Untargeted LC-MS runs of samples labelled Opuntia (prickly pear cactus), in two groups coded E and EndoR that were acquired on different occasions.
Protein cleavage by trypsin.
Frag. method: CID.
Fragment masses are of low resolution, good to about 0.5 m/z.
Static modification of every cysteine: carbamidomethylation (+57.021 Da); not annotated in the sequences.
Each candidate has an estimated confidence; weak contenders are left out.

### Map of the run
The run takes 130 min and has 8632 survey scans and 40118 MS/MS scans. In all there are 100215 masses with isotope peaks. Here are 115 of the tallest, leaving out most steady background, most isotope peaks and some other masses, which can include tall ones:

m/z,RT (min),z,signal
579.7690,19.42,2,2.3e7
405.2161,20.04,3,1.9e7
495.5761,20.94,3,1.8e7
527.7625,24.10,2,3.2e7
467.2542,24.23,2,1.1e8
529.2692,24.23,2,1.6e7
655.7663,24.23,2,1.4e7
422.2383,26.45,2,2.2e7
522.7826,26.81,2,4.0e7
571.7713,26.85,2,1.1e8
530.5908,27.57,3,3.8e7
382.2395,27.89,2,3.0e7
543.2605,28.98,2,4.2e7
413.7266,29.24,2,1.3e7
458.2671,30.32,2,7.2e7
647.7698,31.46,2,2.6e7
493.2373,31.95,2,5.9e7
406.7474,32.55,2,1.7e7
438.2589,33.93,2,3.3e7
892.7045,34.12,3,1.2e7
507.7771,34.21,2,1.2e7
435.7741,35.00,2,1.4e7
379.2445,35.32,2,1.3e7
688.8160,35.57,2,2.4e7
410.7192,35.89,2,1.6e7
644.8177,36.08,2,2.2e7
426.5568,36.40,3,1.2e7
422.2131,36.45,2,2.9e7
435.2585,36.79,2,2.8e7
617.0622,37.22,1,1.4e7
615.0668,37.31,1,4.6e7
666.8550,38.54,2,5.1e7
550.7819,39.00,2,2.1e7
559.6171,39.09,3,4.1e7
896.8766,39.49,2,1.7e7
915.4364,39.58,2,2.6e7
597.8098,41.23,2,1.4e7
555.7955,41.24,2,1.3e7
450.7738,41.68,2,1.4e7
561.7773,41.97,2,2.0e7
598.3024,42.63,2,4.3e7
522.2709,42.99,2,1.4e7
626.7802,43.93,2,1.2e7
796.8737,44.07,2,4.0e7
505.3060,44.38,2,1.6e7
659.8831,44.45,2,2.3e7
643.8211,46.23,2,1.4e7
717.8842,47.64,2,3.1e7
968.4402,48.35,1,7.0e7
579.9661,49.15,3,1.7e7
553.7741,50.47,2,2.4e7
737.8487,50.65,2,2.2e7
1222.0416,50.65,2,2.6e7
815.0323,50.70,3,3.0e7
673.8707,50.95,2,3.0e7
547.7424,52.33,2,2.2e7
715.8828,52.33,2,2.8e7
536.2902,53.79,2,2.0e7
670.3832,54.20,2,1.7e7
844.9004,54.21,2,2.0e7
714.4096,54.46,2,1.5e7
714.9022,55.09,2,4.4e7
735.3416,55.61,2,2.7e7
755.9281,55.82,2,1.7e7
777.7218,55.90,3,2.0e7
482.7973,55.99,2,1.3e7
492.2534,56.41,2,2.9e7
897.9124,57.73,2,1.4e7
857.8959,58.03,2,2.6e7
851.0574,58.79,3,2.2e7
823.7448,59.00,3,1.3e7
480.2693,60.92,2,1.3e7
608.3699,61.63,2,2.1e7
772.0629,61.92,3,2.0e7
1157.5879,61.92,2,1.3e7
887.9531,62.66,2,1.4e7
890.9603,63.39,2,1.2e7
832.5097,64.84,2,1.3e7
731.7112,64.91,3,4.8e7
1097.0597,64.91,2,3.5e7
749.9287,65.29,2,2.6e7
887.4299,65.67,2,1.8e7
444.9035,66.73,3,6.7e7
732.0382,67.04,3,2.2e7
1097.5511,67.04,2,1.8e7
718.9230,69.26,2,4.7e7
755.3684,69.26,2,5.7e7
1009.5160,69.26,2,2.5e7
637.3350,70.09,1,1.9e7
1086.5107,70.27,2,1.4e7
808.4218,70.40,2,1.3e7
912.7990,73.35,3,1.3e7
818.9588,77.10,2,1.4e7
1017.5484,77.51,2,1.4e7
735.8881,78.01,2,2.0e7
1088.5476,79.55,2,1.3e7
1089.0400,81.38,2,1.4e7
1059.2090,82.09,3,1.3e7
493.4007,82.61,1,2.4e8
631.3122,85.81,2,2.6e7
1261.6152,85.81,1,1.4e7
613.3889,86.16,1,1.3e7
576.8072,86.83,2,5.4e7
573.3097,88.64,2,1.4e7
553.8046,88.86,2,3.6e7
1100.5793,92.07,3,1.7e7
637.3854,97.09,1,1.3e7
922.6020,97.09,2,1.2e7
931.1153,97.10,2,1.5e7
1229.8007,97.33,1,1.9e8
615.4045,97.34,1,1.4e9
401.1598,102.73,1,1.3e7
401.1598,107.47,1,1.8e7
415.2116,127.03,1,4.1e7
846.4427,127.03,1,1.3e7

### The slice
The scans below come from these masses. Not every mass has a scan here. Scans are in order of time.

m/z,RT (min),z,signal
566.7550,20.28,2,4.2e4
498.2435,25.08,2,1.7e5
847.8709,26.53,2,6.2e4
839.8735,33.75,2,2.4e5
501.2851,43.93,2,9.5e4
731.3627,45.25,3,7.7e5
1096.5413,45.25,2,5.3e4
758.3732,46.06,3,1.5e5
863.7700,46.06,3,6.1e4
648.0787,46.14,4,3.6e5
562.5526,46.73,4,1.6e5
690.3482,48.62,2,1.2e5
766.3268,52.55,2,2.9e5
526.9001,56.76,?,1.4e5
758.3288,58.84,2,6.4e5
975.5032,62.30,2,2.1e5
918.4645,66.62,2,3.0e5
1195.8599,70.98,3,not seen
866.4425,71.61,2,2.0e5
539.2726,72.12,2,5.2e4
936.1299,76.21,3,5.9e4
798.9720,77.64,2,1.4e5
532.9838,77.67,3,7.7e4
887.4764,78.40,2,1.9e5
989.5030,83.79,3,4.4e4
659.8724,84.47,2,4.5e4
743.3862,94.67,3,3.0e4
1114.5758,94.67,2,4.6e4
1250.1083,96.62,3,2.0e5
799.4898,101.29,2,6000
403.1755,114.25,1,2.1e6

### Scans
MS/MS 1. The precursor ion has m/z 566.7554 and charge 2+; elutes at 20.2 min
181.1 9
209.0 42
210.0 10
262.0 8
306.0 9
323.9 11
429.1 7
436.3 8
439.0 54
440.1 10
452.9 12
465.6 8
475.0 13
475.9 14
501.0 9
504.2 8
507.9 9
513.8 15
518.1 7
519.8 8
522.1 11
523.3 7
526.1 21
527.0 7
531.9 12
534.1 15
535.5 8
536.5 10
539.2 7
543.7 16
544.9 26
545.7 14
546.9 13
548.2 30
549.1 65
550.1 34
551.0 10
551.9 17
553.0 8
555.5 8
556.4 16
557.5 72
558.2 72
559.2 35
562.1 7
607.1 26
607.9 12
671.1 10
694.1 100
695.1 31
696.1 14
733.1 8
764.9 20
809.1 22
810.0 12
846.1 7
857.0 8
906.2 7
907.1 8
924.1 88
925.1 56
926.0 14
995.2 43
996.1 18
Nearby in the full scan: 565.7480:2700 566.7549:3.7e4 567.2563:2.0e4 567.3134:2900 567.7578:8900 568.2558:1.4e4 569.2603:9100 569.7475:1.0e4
Fragment annotation:
607.1,y5+
694.1,y6+
809.1,y7+
924.1,y8+
995.2,y9+
209.0,b2+
323.9,b3+
439.0,b4+
526.1,b5+
857.0,b8+
429.1,b8++
906.2,y8-H2O+
907.1,y8-NH3+
306.0,b3-H2O+
507.9,b5-H2O+
181.1,a2+
557.5,prec-H2O++
440.1,b4+ M+1
527.0,b5+ M+1
607.9,y5+ M+1
695.1,y6+ M+1
810.0,y7+ M+1
925.1,y8+ M+1
996.1,y9+ M+1
Top candidate: HADDSPSFTR, 0.99

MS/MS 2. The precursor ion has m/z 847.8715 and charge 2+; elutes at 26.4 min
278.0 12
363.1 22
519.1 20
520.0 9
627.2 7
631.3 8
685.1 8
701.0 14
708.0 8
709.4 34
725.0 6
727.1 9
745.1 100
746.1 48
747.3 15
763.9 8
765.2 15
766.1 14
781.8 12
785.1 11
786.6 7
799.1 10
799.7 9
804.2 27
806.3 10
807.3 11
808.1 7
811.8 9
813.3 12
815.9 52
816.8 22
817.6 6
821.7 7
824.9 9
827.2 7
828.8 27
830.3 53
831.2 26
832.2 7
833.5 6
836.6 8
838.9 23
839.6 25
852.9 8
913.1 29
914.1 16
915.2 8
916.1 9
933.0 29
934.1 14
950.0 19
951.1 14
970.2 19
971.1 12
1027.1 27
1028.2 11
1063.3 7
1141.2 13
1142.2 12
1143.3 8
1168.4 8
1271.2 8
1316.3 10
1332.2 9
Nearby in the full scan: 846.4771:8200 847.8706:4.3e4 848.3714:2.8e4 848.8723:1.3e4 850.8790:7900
Fragment annotation:
363.1,y3+
519.1,y5+
745.1,y7+
815.9,y8+
913.1,y9+
970.2,y10+
1027.1,y11+
1141.2,y12+
709.4,y14++
278.0,b2+
725.0,b6+
781.8,b7+
950.0,b9+
1332.2,b13+
727.1,y7-H2O+
799.1,y8-NH3+
708.0,b6-NH3+
763.9,b7-H2O+
933.0,b9-NH3+
838.9,prec-H2O++
520.0,y5+ M+1
746.1,y7+ M+1
816.8,y8+ M+1
914.1,y9+ M+1
934.1,b9-NH3+ M+1
951.1,b9+ M+1
971.1,y10+ M+1
1028.2,y11+ M+1
Top candidate: YNM[Oxidation]ENGGPAPEGVTDK, 0.99

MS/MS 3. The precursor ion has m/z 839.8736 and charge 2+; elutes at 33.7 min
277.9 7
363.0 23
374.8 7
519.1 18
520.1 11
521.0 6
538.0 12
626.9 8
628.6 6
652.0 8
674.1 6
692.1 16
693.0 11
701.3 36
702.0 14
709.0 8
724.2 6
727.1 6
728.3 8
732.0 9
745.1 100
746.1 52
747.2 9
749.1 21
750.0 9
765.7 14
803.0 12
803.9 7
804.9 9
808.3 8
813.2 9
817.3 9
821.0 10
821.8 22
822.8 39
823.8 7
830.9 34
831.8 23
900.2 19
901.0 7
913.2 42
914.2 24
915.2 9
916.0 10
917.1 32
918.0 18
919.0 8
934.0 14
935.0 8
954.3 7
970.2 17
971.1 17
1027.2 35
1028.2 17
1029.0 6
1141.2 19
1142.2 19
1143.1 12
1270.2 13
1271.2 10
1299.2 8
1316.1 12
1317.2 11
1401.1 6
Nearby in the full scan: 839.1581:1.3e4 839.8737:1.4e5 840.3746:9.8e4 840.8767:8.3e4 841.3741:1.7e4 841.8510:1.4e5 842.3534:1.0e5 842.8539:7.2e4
Relative to scan 2, the neutral mass is about 16.00 Da lighter. The peaks in common include scan 2's b2+, y3+, y5+, y7+, y9+, y10+, y11+ and y12+. Moved by the same mass, divided by the ion's charge: that scan's b6+ to 709.0, b9+ to 934.0, y14++ to 701.3.
Fragment annotation:
363.0,y3+
519.1,y5+
745.1,y7+
913.2,y9+
970.2,y10+
1027.2,y11+
1141.2,y12+
1270.2,y13+
701.3,y14++
277.9,b2+
538.0,b4+
652.0,b5+
709.0,b6+
934.0,b9+
727.1,y7-H2O+
692.1,b6-NH3+
749.1,b7-NH3+
916.0,b9-H2O+
917.1,b9-NH3+
1299.2,b13-NH3+
830.9,prec-H2O++
746.1,y7+ M+1
750.0,b7-NH3+ M+1
914.2,y9+ M+1
918.0,b9-NH3+ M+1
935.0,b9+ M+1
1028.2,y11+ M+1
1271.2,y13+ M+1
Top candidate: YNMENGGPAPEGVTDK, 0.99

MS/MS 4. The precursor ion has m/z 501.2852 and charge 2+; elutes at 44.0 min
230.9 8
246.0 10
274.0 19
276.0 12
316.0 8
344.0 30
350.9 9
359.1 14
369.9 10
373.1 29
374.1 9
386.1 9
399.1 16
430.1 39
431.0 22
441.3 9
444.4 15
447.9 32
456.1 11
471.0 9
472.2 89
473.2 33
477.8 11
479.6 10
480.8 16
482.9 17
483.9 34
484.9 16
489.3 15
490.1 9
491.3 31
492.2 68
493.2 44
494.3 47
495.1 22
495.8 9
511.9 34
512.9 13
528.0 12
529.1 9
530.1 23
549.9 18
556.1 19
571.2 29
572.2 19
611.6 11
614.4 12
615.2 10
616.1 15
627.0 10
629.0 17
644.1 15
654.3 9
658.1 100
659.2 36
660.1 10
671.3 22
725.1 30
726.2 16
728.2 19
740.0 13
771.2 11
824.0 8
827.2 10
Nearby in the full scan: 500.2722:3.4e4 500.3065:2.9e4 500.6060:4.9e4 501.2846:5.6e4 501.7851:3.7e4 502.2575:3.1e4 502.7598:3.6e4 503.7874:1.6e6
Fragment annotation:
274.0,y2+
373.1,y3+
472.2,y4+
571.2,y5+
658.1,y6+
386.1,y7++
230.9,b2+
344.0,b3+
530.1,b5+
728.2,b7+
827.2,b8+
316.0,a3+
492.2,prec-H2O++
374.1,y3+ M+1
473.2,y4+ M+1
659.2,y6+ M+1
Top candidate: DDISVVVVR, 0.99

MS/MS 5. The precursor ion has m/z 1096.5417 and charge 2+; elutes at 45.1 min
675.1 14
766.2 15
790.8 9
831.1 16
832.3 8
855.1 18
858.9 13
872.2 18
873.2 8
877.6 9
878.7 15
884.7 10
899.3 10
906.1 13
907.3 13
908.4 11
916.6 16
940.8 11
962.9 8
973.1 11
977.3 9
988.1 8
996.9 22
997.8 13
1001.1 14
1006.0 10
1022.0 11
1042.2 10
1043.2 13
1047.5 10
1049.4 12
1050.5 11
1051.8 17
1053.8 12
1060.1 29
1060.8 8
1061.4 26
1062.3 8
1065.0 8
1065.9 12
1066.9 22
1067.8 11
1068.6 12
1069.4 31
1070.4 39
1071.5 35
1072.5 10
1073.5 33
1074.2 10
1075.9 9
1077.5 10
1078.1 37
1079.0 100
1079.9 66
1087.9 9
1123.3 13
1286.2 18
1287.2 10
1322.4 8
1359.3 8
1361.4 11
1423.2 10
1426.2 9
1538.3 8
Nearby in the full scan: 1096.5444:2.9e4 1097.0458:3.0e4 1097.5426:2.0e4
Fragment annotation:
766.2,y7+
1123.3,y10+
996.9,y18++
1060.8,y19++
906.1,b9+
1069.4,b10+
Top candidate: AQLGATLNHYNNEYGNAITK, 0.90

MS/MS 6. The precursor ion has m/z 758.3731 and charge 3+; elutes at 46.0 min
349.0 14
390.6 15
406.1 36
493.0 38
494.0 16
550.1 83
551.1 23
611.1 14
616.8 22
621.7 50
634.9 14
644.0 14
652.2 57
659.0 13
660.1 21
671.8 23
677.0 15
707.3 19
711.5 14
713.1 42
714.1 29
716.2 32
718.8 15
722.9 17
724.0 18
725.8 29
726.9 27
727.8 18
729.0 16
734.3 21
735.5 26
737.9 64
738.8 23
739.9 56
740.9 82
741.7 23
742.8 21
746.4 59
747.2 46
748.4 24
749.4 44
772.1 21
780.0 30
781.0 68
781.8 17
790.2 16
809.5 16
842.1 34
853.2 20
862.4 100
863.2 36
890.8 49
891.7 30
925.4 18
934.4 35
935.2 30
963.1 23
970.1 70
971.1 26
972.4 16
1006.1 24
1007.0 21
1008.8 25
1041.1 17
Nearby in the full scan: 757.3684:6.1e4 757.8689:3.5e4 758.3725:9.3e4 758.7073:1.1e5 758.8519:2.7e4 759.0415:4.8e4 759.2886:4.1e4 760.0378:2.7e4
Fragment annotation:
349.0,y3+
406.1,y4+
493.0,y5+
550.1,y6+
713.1,y7+
842.1,y8+
970.1,y10+
616.8,b11++
652.2,b12++
716.2,b14++
781.0,b15++
862.4,b16++
890.8,b17++
934.4,b18++
963.1,b19++
671.8,b13-H2O++
707.3,b14-H2O++
494.0,y5+ M+1
551.1,y6+ M+1
971.1,y10+ M+1
Top candidate: YKEAGQDTIILAGAEYGSGSSR, 0.99

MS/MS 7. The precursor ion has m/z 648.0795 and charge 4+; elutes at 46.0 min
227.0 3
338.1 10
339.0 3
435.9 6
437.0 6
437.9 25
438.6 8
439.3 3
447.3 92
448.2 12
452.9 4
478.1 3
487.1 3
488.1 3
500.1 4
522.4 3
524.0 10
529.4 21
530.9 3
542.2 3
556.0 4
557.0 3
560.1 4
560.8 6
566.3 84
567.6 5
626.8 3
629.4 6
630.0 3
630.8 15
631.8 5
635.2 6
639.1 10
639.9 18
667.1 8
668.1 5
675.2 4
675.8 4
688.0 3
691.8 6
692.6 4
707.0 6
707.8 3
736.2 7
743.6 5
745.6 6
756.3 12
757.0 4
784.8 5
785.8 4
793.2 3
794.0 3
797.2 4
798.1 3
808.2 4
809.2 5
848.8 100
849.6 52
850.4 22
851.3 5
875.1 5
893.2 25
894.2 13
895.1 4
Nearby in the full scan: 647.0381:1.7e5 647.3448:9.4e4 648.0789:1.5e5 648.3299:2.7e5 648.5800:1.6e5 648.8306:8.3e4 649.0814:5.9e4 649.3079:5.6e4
Fragment annotation:
338.1,y2+
452.9,y3+
667.1,y5+
893.2,y7+
447.3,y7++
756.3,b12++
848.8,b14++
566.3,y4+ or b14+++
894.2,y7+ M+1
Top candidate: IYRPEEVRPLEEGQPETLDYR, 0.90

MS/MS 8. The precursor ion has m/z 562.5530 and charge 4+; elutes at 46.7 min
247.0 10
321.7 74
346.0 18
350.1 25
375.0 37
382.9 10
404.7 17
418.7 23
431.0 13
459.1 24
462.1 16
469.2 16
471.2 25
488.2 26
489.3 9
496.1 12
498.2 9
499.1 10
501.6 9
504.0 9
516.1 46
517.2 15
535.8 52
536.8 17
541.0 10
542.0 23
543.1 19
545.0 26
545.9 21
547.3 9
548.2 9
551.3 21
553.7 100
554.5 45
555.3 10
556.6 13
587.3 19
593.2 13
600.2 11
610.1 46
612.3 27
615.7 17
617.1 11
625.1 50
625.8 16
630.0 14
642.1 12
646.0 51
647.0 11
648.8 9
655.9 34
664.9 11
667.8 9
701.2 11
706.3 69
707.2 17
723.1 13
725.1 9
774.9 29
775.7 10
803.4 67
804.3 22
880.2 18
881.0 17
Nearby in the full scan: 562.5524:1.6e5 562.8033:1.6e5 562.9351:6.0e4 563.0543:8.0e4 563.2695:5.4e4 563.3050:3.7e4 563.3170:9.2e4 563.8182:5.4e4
Fragment annotation:
375.0,y3+
488.2,y4+
545.0,y5+
642.1,y6+
321.7,y6++
612.3,y12++
655.9,y13++
706.3,y14++
418.7,b7++
469.2,b8++
774.9,b14++
803.4,b15++
625.1,b18+++
489.3,y4+ M+1
Top candidate: INHGEWVTSVKPSLGPGIAER, 0.99

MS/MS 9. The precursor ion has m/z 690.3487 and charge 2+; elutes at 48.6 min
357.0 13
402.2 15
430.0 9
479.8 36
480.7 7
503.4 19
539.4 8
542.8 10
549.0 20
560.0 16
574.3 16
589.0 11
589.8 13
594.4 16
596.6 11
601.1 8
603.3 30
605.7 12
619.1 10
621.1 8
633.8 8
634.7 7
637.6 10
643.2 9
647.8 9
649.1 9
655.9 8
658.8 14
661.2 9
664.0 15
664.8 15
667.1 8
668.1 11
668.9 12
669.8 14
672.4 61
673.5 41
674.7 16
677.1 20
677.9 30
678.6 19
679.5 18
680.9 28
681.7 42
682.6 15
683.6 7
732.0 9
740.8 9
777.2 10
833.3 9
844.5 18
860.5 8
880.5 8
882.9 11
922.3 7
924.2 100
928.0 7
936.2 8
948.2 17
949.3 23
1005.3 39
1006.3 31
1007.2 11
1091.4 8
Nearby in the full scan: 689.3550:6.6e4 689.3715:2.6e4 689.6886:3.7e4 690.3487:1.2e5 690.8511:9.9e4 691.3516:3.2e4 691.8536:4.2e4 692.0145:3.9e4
Fragment annotation:
402.2,y3+
549.0,y4+
677.1,y5+
833.3,y7+
948.2,y8+
1005.3,y9+
603.3,y11++
1091.4,b11+
357.0,b4-H2O+
1006.3,y9+ M+1
Top candidate: SSSIGN[Deamidated]GVQFLNR, 0.90; else SSSIGNGVQ[Deamidated]FLNR, 0.05

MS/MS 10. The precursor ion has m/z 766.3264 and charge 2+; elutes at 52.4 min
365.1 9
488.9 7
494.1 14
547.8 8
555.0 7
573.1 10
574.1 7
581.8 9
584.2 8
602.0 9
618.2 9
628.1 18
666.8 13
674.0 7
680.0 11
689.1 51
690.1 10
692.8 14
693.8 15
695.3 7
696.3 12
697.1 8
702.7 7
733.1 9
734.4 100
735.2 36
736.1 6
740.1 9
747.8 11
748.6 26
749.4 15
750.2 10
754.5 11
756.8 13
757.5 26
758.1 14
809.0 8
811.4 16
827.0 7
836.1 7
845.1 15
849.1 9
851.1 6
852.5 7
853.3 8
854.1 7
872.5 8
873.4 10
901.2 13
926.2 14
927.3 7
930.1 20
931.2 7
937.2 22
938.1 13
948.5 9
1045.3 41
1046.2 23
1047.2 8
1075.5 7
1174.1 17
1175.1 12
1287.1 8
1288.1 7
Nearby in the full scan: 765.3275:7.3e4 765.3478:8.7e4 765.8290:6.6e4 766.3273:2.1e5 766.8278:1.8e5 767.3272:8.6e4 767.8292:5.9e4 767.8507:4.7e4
Fragment annotation:
365.1,y3+
494.1,y4+
680.0,y5+
1045.3,y8+
692.8,y11++
602.0,b5+
689.1,b6+
584.2,b5-H2O+
690.1,b6+ M+1
1046.2,y8+ M+1
Top candidate: M[Oxidation]PLEDSYWESMK, 0.99

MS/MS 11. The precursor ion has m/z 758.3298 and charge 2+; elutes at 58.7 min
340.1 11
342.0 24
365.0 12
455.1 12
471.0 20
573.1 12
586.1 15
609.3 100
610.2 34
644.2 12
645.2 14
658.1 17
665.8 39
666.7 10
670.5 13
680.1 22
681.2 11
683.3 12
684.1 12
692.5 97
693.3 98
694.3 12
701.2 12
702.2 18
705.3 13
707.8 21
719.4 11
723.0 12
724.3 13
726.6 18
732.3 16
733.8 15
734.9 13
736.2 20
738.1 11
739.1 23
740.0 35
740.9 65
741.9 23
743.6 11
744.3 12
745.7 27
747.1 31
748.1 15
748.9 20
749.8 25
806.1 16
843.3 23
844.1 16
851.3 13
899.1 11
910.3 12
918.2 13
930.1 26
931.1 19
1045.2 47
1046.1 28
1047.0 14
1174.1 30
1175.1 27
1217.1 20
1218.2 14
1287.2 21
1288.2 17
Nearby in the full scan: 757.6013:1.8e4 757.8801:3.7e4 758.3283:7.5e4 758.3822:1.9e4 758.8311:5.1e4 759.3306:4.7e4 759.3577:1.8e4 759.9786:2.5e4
Relative to scan 10, the neutral mass is about 15.99 Da lighter. Recurring here: that scan's y3+, y5+, y8+ and y11++. Shifted by that mass: that scan's b5+ to 586.1.
Fragment annotation:
365.0,y3+
680.1,y5+
843.3,y6+
930.1,y7+
1045.2,y8+
1174.1,y9+
1287.2,y10+
644.2,y10++
693.3,y11++
342.0,b3+
471.0,b4+
586.1,b5+
681.2,y5+ M+1
844.1,y6+ M+1
931.1,y7+ M+1
1046.1,y8+ M+1
1175.1,y9+ M+1
1288.2,y10+ M+1
Top candidate: MPLEDSYWESMK, 0.99

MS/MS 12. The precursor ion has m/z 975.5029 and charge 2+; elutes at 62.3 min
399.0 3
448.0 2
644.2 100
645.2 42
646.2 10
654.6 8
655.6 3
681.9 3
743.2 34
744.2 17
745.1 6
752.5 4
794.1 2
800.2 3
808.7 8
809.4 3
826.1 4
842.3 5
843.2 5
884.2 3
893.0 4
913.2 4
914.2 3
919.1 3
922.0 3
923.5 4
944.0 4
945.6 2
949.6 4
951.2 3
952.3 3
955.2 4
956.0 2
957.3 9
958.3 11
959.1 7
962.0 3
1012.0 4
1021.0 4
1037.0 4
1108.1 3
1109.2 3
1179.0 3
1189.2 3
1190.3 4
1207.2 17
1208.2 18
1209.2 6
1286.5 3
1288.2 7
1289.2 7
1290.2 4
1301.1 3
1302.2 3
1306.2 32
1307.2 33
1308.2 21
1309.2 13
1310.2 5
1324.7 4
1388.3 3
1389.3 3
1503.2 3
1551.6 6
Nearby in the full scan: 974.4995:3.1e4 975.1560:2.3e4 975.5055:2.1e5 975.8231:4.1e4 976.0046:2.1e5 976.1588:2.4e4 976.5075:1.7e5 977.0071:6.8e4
Fragment annotation:
448.0,y4+
644.2,y6+
743.2,y7+
842.3,y8+
1551.6,y15+
399.0,b3+
1207.2,b11+
645.2,y6+ M+1
744.2,y7+ M+1
Top candidate: IWVYSGDTDAVVPVTATR, 0.99

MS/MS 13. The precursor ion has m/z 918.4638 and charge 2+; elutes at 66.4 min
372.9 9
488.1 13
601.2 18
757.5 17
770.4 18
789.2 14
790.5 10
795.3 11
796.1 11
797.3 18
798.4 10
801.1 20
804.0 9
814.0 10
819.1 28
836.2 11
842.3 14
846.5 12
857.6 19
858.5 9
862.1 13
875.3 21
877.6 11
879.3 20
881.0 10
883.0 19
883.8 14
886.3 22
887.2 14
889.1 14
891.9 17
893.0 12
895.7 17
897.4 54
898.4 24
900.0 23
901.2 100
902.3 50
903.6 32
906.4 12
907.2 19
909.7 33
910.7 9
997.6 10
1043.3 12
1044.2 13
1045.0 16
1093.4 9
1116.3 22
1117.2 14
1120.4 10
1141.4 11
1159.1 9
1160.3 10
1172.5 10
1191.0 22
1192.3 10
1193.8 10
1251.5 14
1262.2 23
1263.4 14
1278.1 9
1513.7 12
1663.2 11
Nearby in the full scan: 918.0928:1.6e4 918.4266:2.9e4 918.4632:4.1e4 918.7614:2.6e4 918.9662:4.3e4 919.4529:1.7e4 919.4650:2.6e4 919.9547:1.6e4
Fragment annotation:
372.9,y3+
488.1,y4+
601.2,y5+
801.1,y7+
1044.2,y9+
1262.2,y11+
883.0,y15++
889.1,b8-NH3+
1263.4,y11+ M+1
Top candidate: APEYLAM[Oxidation]NESLLDVVR, 0.90

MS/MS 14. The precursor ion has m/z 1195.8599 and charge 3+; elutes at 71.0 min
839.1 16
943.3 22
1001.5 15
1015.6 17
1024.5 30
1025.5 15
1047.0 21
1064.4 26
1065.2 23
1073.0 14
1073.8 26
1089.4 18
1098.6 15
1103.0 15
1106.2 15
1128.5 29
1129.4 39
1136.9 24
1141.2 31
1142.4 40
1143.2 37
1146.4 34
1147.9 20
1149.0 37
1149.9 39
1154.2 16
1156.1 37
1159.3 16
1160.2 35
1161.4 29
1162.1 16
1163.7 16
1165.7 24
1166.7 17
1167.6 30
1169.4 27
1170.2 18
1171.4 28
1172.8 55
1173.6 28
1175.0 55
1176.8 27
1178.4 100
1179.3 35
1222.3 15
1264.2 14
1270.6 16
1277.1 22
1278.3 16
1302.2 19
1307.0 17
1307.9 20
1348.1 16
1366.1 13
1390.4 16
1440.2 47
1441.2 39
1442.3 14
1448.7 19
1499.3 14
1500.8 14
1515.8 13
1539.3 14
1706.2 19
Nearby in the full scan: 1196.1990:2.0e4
Fragment annotation:
1142.4,y19++
1178.4,y20++
1270.6,y22++
1348.1,y23++
1448.7,y25++
1499.3,y26++
1073.8,b21++
1706.2,b31++
Top candidate: GNQSSDTSNRPSAPQFDDAAVYENDIEEEMIR, 0.90

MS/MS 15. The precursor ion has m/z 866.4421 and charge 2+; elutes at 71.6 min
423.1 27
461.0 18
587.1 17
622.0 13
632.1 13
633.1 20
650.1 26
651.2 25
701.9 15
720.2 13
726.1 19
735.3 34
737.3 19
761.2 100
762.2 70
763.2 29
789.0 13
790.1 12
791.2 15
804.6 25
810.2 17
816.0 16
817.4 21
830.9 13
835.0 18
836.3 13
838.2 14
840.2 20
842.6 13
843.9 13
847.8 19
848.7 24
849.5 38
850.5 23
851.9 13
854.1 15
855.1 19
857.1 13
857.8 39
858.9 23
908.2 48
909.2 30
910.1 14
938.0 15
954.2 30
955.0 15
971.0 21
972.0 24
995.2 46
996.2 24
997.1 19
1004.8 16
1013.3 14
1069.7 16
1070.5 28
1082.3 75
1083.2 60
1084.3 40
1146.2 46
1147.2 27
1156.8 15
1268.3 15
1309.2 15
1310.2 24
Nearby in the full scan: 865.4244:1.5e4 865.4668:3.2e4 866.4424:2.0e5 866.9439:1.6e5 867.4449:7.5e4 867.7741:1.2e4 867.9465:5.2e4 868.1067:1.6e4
Fragment annotation:
423.1,y3+
761.2,y6+
908.2,y7+
995.2,y8+
1082.3,y9+
1268.3,y10+
735.3,y12++
650.1,b5+
632.1,b5-H2O+
633.1,b5-NH3+
720.2,b6-NH3+
954.2,b8-NH3+
622.0,a5+
857.1,prec-H2O++
909.2,y7+ M+1
955.0,b8-NH3+ M+1
996.2,y8+ M+1
1083.2,y9+ M+1
Top candidate: VYSNWSSFPQLYIK, 0.99

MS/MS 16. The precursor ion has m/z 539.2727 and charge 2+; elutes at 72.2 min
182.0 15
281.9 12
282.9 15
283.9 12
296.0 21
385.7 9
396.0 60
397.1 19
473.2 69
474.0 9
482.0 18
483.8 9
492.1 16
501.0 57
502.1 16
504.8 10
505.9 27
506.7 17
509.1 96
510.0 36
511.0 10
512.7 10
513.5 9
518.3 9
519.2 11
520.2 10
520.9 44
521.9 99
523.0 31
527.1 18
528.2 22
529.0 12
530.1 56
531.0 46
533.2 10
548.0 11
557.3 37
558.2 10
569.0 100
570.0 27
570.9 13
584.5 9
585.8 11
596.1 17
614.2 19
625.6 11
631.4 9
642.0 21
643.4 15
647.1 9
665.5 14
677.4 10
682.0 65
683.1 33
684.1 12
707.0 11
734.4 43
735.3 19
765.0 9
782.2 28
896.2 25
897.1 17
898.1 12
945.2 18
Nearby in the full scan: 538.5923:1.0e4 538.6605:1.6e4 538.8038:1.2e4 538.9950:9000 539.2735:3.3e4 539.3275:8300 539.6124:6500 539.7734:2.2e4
Fragment annotation:
182.0,y1+
296.0,y2+
482.0,y3+
569.0,y4+
682.0,y5+
396.0,b4+
509.1,b5+
596.1,b6+
782.2,b7+
896.2,b8+
492.1,b5-NH3+
530.1,prec-H2O++
397.1,b4+ M+1
510.0,b5+ M+1
570.0,y4+ M+1
683.1,y5+ M+1
897.1,b8+ M+1
Top candidate: GPLQISWNY, 0.75; else GPIQLSWNY, 0.05; else GPIQISWNY, 0.05; else GPLQLSWNY, 0.05

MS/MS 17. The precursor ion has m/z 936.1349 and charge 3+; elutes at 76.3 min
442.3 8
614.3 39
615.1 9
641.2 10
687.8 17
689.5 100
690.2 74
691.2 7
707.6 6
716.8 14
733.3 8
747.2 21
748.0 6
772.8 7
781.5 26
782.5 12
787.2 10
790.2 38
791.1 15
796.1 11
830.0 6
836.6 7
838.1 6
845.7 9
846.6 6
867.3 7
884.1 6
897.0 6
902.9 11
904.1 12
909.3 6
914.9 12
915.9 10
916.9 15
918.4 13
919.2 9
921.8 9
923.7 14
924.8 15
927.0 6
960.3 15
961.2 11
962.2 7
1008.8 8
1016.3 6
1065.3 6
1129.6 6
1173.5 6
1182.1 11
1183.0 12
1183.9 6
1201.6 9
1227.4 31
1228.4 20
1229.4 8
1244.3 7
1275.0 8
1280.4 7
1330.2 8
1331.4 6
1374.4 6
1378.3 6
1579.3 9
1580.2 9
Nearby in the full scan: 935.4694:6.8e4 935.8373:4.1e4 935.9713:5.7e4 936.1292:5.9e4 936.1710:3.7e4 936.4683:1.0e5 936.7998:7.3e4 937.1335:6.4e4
Fragment annotation:
733.3,y7+
790.2,y8+
960.3,y10+
1227.4,y13+
614.3,y13++
1374.4,y14+
687.8,y14++
716.8,b12++
923.7,b16++
1008.8,b18++
1244.3,b23++
914.9,b16-H2O++
791.1,y8+ M+1
961.2,y10+ M+1
1228.4,y13+ M+1
Top candidate: IGHCNQANNM[Oxidation]YLFPGIGLGTLLSGSR, 0.90

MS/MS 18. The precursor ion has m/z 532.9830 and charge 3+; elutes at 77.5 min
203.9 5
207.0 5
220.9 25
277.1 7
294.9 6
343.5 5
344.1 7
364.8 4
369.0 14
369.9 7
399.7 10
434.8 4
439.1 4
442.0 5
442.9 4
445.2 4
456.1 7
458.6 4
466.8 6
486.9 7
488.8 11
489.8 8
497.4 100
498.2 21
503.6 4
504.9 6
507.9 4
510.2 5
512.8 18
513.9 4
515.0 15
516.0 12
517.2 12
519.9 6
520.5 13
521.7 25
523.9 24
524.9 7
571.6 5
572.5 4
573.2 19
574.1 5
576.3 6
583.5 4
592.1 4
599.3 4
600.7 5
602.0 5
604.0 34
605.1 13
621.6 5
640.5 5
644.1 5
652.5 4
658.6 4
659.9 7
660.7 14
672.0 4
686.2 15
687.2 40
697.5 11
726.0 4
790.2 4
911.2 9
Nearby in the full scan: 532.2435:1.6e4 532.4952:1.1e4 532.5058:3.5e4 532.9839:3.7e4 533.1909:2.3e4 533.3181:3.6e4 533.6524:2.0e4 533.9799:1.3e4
Fragment annotation:
203.9,y2+
445.2,y4+
573.2,y5+
686.2,y6+
497.4,y9++
660.7,y12++
277.1,b2+
604.0,b5+
399.7,b7++
911.2,b8+
512.8,b9++
697.5,b12++
574.1,y5+ M+1
605.1,b5+ M+1
Top candidate: LYEVVPPILQQLGK, 0.99

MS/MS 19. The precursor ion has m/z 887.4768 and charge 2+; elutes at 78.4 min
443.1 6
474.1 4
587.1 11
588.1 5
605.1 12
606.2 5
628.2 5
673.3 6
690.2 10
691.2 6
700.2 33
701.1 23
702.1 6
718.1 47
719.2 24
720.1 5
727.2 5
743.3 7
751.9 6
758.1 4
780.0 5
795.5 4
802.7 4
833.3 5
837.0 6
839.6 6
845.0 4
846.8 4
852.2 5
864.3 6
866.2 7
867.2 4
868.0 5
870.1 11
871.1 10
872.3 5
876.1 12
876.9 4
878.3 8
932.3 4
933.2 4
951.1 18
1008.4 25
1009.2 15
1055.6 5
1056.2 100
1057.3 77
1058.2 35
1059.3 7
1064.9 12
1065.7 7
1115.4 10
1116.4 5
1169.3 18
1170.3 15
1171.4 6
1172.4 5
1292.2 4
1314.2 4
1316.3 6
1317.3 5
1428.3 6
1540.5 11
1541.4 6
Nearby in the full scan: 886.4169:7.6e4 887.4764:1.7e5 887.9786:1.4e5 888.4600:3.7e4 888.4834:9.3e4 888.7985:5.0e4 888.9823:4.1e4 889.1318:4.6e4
Fragment annotation:
628.2,y6+
743.3,y7+
1056.2,y10+
1169.3,y11+
751.9,y13++
605.1,b5+
718.1,b6+
1540.5,b14+
443.1,y4-NH3+
587.1,b5-H2O+
700.2,b6-H2O+
690.2,a6+
878.3,prec-H2O++
588.1,b5-H2O+ M+1
606.2,b5+ M+1
719.2,b6+ M+1
1057.3,y10+ M+1
1170.3,y11+ M+1
1541.4,b14+ M+1
Top candidate: GLTWFIPSEDPALISK, 0.85; else GLTWFIPADDPTLISK, 0.05

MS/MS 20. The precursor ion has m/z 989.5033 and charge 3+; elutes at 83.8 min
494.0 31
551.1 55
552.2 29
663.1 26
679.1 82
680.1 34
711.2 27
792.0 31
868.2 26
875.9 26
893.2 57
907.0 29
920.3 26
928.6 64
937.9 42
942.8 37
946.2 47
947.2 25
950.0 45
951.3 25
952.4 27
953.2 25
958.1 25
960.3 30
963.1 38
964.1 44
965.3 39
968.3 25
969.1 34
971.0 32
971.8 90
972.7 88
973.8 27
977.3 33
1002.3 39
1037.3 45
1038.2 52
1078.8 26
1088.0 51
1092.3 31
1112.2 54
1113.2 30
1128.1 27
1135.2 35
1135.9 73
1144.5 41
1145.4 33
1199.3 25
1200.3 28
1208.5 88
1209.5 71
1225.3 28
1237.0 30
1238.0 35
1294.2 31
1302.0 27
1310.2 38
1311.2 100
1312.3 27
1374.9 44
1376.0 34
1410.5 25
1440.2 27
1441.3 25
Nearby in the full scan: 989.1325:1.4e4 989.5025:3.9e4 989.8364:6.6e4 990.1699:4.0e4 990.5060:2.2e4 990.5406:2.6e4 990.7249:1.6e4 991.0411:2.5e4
Fragment annotation:
494.0,y4+
551.1,y5+
679.1,y6+
792.0,y7+
893.2,y8+
964.1,y9+
1092.3,y10+
937.9,b18++
1002.3,b19++
1088.0,b21++
1144.5,b22++
1208.5,b23++
1237.0,b24++
1374.9,b26++
1410.5,b27++
1078.8,b21-H2O++
1199.3,b23-H2O++
1037.3,b20++ or b10-H2O+
1302.0,b25-NH3++ or b25-H2O++
680.1,y6+ M+1
Top candidate: VHLDYLDAGANIIASASYQATIQGFEAK, 0.90

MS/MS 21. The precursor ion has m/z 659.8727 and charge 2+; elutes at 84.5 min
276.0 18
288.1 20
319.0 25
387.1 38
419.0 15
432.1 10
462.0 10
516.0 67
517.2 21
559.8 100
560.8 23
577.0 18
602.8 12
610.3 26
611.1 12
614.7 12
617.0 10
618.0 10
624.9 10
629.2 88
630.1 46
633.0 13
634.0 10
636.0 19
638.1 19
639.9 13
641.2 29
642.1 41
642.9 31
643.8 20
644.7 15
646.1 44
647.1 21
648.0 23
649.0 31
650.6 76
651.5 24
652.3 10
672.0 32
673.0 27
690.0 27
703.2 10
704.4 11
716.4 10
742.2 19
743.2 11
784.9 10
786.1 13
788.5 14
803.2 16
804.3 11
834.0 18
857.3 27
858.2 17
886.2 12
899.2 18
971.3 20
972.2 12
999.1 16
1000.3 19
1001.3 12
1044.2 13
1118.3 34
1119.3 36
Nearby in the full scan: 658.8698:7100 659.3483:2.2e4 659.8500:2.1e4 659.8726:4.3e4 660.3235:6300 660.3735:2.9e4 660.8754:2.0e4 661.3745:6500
Fragment annotation:
288.1,y2+
387.1,y3+
516.0,y4+
629.2,y5+
742.2,y6+
857.3,y7+
971.3,y8+
1118.3,y9+
559.8,y9++
610.3,y10++
462.0,b4+
577.0,b5+
690.0,b6+
803.2,b7+
672.0,b6-H2O+
786.1,b7-NH3+
650.6,prec-H2O++
517.2,y4+ M+1
630.1,y5+ M+1
743.2,y6+ M+1
858.2,y7+ M+1
972.2,y8+ M+1
Top candidate: VTFNDILEVLR, 0.99

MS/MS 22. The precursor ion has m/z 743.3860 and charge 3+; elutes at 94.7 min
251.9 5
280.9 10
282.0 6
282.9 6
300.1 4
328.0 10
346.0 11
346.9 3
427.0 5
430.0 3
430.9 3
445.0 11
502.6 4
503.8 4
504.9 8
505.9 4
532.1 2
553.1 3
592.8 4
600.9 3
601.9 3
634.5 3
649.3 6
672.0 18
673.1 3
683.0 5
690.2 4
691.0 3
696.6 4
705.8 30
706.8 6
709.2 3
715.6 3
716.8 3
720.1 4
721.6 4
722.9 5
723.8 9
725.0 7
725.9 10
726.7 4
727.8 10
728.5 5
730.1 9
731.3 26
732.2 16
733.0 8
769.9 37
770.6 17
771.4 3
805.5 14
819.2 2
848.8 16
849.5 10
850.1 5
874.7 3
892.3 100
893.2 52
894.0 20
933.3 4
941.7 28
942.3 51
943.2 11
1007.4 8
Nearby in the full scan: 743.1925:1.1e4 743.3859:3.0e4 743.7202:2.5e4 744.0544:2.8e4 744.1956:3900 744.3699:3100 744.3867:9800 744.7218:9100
Fragment annotation:
592.8,y11++
769.9,y15++
805.5,y16++
848.8,y17++
892.3,y18++
942.3,y19++
1007.4,y20++
445.0,b4+
532.1,b5+
690.2,b7+
328.0,b3-H2O+
346.0,b3+ or b7++
705.8,y13++ or y21+++
Top candidate: [Acetyl]-ATMVSSAGALLAMLGENHTALK, 0.90

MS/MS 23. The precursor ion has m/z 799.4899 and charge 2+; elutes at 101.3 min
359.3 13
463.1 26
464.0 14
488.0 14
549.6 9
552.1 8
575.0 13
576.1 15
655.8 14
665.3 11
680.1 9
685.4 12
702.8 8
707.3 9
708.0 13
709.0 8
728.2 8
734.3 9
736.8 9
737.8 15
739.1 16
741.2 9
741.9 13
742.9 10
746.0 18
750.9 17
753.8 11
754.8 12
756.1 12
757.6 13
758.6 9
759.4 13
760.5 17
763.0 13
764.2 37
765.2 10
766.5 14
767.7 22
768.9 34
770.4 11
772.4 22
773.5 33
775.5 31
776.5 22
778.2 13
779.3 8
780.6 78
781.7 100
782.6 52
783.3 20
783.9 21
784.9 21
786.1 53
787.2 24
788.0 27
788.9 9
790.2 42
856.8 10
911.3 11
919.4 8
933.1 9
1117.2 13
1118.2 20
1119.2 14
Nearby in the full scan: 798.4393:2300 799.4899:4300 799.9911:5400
Fragment annotation:
359.3,y3+
552.1,b5+
775.5,b7-H2O+
790.2,prec-H2O++
Top candidate: LLLIVIQMVSEAIR, 0.90

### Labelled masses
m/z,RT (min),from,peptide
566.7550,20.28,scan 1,HADDSPSFTR
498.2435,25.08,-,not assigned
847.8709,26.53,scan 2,YNM[Oxidation]ENGGPAPEGVTDK
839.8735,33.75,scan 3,YNMENGGPAPEGVTDK
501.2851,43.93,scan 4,DDISVVVVR
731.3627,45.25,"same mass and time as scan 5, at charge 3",AQLGATLNHYNNEYGNAITK
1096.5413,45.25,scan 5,AQLGATLNHYNNEYGNAITK
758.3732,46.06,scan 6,YKEAGQDTIILAGAEYGSGSSR
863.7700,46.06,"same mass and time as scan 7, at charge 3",IYRPEEVRPLEEGQPETLDYR
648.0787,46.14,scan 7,IYRPEEVRPLEEGQPETLDYR
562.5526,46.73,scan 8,INHGEWVTSVKPSLGPGIAER
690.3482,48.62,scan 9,SSSIGN[Deamidated]GVQFLNR (site uncertain)
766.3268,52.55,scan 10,M[Oxidation]PLEDSYWESMK
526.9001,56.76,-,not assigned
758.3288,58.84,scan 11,MPLEDSYWESMK
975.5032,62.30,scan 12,IWVYSGDTDAVVPVTATR
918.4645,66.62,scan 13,APEYLAM[Oxidation]NESLLDVVR
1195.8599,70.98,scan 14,GNQSSDTSNRPSAPQFDDAAVYENDIEEEMIR
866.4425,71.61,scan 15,VYSNWSSFPQLYIK
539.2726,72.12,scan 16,GPLQISWNY (I or L uncertain)
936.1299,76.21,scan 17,IGHCNQANNM[Oxidation]YLFPGIGLGTLLSGSR
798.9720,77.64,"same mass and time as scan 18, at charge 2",LYEVVPPILQQLGK
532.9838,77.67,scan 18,LYEVVPPILQQLGK
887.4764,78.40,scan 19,GLTWFIPSEDPALISK
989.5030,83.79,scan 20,VHLDYLDAGANIIASASYQATIQGFEAK
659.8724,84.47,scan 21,VTFNDILEVLR
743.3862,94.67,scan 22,[Acetyl]-ATMVSSAGALLAMLGENHTALK
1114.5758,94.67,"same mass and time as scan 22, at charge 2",[Acetyl]-ATMVSSAGALLAMLGENHTALK
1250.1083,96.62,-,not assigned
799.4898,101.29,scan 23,LLLIVIQMVSEAIR
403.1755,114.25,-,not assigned